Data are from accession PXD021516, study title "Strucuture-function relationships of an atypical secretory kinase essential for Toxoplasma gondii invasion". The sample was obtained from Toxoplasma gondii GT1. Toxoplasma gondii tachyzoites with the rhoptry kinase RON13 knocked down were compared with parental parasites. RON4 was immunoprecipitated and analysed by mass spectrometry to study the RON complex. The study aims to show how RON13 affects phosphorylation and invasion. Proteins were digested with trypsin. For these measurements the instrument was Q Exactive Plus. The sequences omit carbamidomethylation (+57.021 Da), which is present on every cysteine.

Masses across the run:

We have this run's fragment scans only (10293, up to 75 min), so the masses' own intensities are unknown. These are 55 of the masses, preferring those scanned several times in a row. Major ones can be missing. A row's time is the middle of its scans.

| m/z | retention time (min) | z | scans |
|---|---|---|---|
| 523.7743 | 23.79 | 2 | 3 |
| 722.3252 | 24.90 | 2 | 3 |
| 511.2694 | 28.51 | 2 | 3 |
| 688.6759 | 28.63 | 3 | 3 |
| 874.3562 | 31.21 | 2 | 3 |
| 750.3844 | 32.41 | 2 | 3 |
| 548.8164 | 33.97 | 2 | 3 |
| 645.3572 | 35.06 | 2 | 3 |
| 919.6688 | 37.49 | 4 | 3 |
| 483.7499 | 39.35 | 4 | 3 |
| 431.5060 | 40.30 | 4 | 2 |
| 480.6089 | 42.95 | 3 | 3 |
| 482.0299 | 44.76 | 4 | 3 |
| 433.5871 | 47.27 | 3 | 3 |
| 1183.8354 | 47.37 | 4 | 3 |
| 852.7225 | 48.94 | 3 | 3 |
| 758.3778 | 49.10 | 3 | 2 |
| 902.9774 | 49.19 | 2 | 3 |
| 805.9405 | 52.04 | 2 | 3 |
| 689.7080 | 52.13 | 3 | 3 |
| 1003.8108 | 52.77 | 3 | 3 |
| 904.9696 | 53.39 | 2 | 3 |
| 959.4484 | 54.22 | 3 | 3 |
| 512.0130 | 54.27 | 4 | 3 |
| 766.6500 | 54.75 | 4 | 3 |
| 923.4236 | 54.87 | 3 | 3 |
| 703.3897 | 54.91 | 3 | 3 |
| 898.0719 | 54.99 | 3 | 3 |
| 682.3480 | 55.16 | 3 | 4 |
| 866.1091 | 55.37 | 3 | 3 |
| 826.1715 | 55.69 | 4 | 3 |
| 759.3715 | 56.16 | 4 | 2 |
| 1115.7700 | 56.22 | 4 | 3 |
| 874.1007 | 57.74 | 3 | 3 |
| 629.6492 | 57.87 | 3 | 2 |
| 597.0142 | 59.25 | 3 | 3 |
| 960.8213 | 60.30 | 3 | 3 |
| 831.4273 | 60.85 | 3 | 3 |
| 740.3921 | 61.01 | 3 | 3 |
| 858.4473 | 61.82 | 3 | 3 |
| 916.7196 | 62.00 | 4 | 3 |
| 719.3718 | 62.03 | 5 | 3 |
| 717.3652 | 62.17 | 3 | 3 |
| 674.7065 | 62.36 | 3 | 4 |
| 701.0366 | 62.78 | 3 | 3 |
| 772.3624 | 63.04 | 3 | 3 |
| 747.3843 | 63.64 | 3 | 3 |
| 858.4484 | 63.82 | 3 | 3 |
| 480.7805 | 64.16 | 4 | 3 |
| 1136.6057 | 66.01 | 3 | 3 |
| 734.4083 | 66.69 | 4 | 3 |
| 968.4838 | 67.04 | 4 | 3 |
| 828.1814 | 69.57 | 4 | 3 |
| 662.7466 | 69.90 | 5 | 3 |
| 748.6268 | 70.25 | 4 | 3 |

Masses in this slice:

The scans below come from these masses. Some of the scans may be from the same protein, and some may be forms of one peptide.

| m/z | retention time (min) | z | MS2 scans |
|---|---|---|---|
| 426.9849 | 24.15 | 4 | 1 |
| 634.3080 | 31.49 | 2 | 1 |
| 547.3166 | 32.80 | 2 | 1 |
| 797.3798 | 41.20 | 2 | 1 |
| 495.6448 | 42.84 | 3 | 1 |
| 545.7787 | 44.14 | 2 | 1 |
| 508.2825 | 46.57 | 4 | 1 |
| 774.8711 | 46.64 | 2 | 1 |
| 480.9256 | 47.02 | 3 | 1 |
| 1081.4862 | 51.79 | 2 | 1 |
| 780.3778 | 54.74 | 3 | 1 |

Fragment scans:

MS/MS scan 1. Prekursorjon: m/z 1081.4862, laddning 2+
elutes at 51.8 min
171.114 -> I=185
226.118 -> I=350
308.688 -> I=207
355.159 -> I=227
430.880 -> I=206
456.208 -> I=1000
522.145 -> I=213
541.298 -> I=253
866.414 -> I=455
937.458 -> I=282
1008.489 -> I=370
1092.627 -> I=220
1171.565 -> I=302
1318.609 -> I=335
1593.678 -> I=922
Top hit: TPQEICDFYAAGFQAMNAK
Reliability: 90%
Peak annotations: 171.114 a(2), 226.118 internal-PQ, 355.159 internal-PQE, 456.208 b(4), 866.414 y(8), 937.458 y(9), 1008.489 y(10), 1171.565 y(11), 1318.609 y(12), 1593.678 y(14)

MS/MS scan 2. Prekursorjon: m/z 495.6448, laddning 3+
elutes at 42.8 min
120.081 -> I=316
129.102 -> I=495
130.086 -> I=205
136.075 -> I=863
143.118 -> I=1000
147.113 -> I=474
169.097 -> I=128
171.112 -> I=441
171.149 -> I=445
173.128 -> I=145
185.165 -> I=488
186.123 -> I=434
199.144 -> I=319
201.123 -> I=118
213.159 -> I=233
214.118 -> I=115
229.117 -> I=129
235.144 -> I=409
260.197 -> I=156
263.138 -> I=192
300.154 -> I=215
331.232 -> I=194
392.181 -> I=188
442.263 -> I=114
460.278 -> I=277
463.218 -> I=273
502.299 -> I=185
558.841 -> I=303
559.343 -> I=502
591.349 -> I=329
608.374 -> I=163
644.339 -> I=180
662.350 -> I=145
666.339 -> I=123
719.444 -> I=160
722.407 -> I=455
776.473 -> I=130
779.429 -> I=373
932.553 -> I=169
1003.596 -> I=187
Top hit: AVVVLANVKPFTVK
Reliability: 99%
Peak annotations: 120.081 imm. F, 129.102 y(1)-18, 130.086 y(1)-17, 143.118 a(2), 147.113 y(1), 171.112 b(2), 502.299 y(9)^2+, 558.841 y(10)^2+, 591.349 y(5), 608.374 y(11)^2+, 719.444 y(6), 932.553 y(8), 1003.596 y(9)

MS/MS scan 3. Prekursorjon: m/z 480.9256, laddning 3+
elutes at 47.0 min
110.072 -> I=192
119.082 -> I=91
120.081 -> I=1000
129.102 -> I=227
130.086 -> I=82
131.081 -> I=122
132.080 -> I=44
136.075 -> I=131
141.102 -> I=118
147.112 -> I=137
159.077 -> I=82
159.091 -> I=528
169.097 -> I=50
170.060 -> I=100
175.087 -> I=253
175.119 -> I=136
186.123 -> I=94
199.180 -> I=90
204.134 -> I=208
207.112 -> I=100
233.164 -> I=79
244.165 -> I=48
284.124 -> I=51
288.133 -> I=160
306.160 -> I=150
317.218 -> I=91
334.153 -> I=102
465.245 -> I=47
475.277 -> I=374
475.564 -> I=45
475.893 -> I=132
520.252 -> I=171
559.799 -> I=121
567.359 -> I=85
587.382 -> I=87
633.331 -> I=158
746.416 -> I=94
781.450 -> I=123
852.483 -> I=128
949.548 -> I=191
Top hit: ASFWPADVHIIGK
Reliability: 99%
Peak annotations: 110.072 imm. H, 120.081 imm. F, 129.102 y(1)-18, 130.086 y(1)-17, 131.081 a(2), 141.102 internal-PA-28, 147.112 y(1), 159.077 b(2), 159.091 imm. W, 169.097 internal-PA, 186.123 y(2)-18, 204.134 y(2), 284.124 internal-PAD, 288.133 b(3)-18, 306.160 internal-FW-28, 317.218 y(3), 334.153 internal-FW, 465.245 internal-DVHI, 475.277 y(9)^2+, 520.252 internal-PADVH, 559.799 y(10)-17^2+, 567.359 y(5), 633.331 y(11)-17^2+, 781.450 y(7), 852.483 y(8), 949.548 y(9)

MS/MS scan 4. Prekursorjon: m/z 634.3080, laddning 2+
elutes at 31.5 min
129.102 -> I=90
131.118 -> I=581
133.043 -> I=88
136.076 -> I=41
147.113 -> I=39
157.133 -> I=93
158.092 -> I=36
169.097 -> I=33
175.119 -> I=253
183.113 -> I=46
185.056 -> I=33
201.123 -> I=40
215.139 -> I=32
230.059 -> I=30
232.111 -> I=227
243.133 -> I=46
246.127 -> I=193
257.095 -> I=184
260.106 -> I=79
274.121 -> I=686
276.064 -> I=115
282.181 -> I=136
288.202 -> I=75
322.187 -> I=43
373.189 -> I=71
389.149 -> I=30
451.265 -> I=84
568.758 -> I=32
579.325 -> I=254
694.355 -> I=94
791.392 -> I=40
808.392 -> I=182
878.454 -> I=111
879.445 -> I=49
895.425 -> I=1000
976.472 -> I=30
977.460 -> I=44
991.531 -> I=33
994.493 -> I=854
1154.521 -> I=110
Top hit: LCVSNDQYIR
Reliability: 99%
Peak annotations: 133.043 imm. C(cam), 136.076 imm. Y, 158.092 y(1)-17, 175.119 y(1), 232.111 internal-CV-28, 246.127 a(2), 260.106 internal-CV, 274.121 b(2), 288.202 y(2), 373.189 b(3), 451.265 y(3), 568.758 y(9)-18^2+, 579.325 y(4), 694.355 y(5), 808.392 y(6), 895.425 y(7), 977.460 y(8)-17, 994.493 y(8), 1154.521 y(9)

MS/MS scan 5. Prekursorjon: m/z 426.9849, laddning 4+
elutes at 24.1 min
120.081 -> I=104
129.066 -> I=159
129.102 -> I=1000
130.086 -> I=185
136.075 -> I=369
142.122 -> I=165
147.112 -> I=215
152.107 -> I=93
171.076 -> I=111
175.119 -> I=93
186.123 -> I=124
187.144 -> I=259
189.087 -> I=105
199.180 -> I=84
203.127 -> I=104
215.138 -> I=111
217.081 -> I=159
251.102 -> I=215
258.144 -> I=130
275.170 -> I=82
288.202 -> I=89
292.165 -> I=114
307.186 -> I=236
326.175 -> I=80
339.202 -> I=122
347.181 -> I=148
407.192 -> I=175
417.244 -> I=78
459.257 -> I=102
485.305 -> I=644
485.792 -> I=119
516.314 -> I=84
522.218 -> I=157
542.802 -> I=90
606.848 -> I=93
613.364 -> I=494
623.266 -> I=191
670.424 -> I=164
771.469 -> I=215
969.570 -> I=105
Top hit: LTDYKDPTTGKPLQK
Reliability: 99%
Peak annotations: 129.102 y(1)-18, 130.086 y(1)-17, 136.075 imm. Y, 147.112 y(1), 187.144 a(2), 215.138 b(2), 258.144 y(2)-17, 275.170 y(2), 339.202 internal-PLQ, 407.192 internal-DYK, 459.257 y(12)^3+, 485.305 y(4), 522.218 internal-DYKD, 542.802 y(10)^2+, 606.848 y(11)^2+, 670.424 y(6), 771.469 y(7), 969.570 y(9)

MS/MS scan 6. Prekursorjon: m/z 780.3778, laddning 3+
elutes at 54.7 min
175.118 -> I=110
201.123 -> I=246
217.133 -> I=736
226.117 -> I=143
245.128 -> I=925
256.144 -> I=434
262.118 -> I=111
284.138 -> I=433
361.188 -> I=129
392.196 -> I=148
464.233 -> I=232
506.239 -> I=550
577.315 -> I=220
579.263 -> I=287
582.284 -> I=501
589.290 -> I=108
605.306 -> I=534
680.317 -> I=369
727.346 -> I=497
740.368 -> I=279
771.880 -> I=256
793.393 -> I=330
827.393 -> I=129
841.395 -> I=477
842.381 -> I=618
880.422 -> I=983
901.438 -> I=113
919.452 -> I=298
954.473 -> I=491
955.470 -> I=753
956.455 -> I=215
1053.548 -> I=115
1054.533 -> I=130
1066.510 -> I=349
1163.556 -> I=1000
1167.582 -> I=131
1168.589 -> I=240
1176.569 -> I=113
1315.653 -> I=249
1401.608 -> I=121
Top hit: EANKFLTDWAPWSLTDSTEK
Reliability: 90%
Peak annotations: 464.233 y(4), 579.263 y(5), 582.284 y(10)^2+, 680.317 y(6), 793.393 y(7), 880.422 y(8), 901.438 b(8)-18, 919.452 b(8), 1066.510 y(9), 1163.556 y(10), 1176.569 b(10)

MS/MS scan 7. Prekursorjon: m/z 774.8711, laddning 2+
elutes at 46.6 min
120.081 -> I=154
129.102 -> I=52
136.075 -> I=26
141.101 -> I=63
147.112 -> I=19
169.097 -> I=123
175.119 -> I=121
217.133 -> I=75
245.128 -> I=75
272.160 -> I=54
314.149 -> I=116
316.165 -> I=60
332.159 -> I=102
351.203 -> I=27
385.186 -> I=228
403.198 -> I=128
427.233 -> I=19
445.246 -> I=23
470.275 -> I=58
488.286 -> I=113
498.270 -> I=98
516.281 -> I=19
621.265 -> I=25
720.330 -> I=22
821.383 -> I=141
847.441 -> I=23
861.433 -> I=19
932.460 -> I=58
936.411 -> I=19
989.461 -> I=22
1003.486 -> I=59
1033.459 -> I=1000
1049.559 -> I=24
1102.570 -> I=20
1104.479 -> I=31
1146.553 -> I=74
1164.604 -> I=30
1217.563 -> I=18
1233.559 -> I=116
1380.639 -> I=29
Top hit: APFSIPDTVGEMER
Reliability: 99%
Peak annotations: 120.081 imm. F, 141.101 a(2), 169.097 b(2), 175.119 y(1), 217.133 internal-PF-28, 245.128 internal-PF, 314.149 internal-PFS-18, 316.165 b(3), 332.159 internal-PFS, 385.186 b(4)-18, 403.198 b(4), 445.246 internal-PFSI, 488.286 a(5), 498.270 b(5)-18, 516.281 b(5), 621.265 y(5), 720.330 y(6), 821.383 y(7), 936.411 y(8), 1033.459 y(9), 1146.553 y(10), 1380.639 y(12)

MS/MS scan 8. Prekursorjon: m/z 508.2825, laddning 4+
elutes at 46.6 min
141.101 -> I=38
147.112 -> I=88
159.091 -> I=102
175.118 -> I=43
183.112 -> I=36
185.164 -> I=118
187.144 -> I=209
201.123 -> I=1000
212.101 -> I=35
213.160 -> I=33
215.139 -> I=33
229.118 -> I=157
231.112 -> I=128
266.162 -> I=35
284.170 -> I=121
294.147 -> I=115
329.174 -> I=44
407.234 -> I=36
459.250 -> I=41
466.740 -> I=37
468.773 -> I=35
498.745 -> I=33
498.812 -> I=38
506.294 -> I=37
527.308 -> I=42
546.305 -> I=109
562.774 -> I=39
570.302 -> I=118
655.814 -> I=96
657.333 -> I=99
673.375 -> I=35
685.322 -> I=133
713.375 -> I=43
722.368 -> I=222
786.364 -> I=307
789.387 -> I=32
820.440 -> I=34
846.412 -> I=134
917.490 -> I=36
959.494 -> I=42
Top hit: QFLLNDKLVLGDQYVHK
Reliability: 90%
Peak annotations: 147.112 y(1), 266.162 y(2)-18, 284.170 y(2), 329.174 y(5)-17^2+, 527.308 b(9)-18^2+, 546.305 y(4), 657.333 y(5)-17, 789.387 y(6), 846.412 y(7), 959.494 y(8)

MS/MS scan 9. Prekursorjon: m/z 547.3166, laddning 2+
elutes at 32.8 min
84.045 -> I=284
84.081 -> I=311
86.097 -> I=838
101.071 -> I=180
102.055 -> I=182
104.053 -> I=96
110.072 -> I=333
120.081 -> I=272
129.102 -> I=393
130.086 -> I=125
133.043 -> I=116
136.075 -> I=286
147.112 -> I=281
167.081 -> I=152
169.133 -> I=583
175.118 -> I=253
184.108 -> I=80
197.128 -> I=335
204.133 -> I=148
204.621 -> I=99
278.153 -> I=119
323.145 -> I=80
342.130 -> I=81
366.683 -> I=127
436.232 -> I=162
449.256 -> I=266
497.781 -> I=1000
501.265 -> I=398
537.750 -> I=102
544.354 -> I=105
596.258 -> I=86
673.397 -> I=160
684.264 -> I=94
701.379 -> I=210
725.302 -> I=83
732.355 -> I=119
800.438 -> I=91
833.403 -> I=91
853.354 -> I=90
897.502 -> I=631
Top hit: VPPVSLPAEGK
Reliability: 99%
Peak annotations: 84.045 imm. E-18, 84.081 imm. K-17, 86.097 imm. L/I, 102.055 imm. E, 129.102 y(1)-18, 130.086 y(1)-17, 147.112 y(1), 169.133 a(2), 197.128 b(2), 204.133 y(2), 449.256 y(9)^2+, 497.781 y(10)^2+, 501.265 y(5), 701.379 y(7), 897.502 y(9)

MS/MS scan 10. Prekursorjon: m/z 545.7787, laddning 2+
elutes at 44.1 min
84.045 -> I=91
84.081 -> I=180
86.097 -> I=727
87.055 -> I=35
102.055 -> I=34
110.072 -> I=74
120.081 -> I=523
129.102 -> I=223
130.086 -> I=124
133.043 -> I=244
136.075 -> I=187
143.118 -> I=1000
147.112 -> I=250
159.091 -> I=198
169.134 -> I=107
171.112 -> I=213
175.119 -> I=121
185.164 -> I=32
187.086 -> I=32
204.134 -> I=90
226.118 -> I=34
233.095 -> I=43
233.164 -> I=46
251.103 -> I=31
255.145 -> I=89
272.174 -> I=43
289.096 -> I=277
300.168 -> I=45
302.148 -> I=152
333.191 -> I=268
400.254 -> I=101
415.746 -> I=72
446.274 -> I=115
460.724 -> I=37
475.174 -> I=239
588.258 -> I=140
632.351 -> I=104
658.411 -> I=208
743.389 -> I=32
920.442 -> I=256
Top hit: AVCQWLWK
Reliability: 99%
Peak annotations: 84.045 imm. Q-17, 84.081 imm. K-17, 86.097 imm. L/I, 129.102 y(1)-18, 130.086 y(1)-17, 133.043 imm. C(cam), 143.118 a(2), 147.112 y(1), 159.091 imm. W, 171.112 b(2), 272.174 internal-WL-28, 289.096 internal-CQ, 300.168 internal-WL, 333.191 y(2), 446.274 y(3), 460.724 y(6)^2+, 475.174 internal-CQW, 588.258 internal-CQWL, 632.351 y(4), 743.389 y(5)-17, 920.442 y(6)

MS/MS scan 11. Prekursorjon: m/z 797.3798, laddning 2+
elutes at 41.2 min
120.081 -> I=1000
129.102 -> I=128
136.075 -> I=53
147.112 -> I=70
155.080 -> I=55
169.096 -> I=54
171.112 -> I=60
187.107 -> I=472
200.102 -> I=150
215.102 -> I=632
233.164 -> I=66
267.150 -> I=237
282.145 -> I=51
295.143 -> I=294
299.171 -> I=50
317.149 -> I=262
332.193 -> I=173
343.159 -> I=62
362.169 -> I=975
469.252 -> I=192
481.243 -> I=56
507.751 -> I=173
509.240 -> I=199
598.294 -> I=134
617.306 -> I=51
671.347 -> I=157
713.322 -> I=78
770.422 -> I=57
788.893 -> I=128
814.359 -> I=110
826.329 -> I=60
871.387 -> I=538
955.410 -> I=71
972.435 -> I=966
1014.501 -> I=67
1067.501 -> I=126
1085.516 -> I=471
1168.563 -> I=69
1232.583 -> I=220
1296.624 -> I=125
Top hit: DVFFLTGTDEHGQK
Reliability: 99%
Peak annotations: 120.081 imm. F, 129.102 y(1)-18, 147.112 y(1), 187.107 a(2), 215.102 b(2), 267.150 internal-FF-28, 295.143 internal-FF, 332.193 y(3), 362.169 b(3), 469.252 y(4), 481.243 a(4), 509.240 b(4), 598.294 y(5), 713.322 y(6), 814.359 y(7), 871.387 y(8), 955.410 y(9)-17, 972.435 y(9), 1067.501 y(10)-18, 1085.516 y(10), 1232.583 y(11)

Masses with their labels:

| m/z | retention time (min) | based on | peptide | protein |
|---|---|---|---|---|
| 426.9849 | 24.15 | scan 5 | LTDYKDPTTGKPLQK | methionine--tRNA ligase (S7VYI1) |
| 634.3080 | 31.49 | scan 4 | LCVSNDQYIR | methionine--tRNA ligase (S7VYI1) |
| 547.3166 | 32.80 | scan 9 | VPPVSLPAEGK | methionine--tRNA ligase (S7VYI1) |
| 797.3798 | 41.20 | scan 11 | DVFFLTGTDEHGQK | methionine--tRNA ligase (S7VYI1) |
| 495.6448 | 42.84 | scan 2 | AVVVLANVKPFTVK | methionine--tRNA ligase (S7VYI1) |
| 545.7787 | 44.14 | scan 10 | AVCQWLWK | methionine--tRNA ligase (S7VYI1) |
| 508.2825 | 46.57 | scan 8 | QFLLNDKLVLGDQYVHK | Lysine decarboxylase family protein (S7W5X6) |
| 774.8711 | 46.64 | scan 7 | APFSIPDTVGEMER | methionine--tRNA ligase (S7VYI1) |
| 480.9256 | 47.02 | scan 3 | ASFWPADVHIIGK | methionine--tRNA ligase (S7VYI1) |
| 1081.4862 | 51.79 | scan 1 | TPQEICDFYAAGFQAMNAK | methionine--tRNA ligase (S7VYI1) |
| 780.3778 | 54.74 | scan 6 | EANKFLTDWAPWSLTDSTEK | methionine--tRNA ligase (S7VYI1) |

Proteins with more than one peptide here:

- Scans 1, 2, 3, 4, 5, 6, 7, 9, 10 and 11: 10 peptides of methionine--tRNA ligase (TGGT1_289300, S7VYI1). These scans cover residues 315-328, 339-367, 375-382, 414-428, 519-531, 644-668, 688-707 and 847-860 of its 976 residues.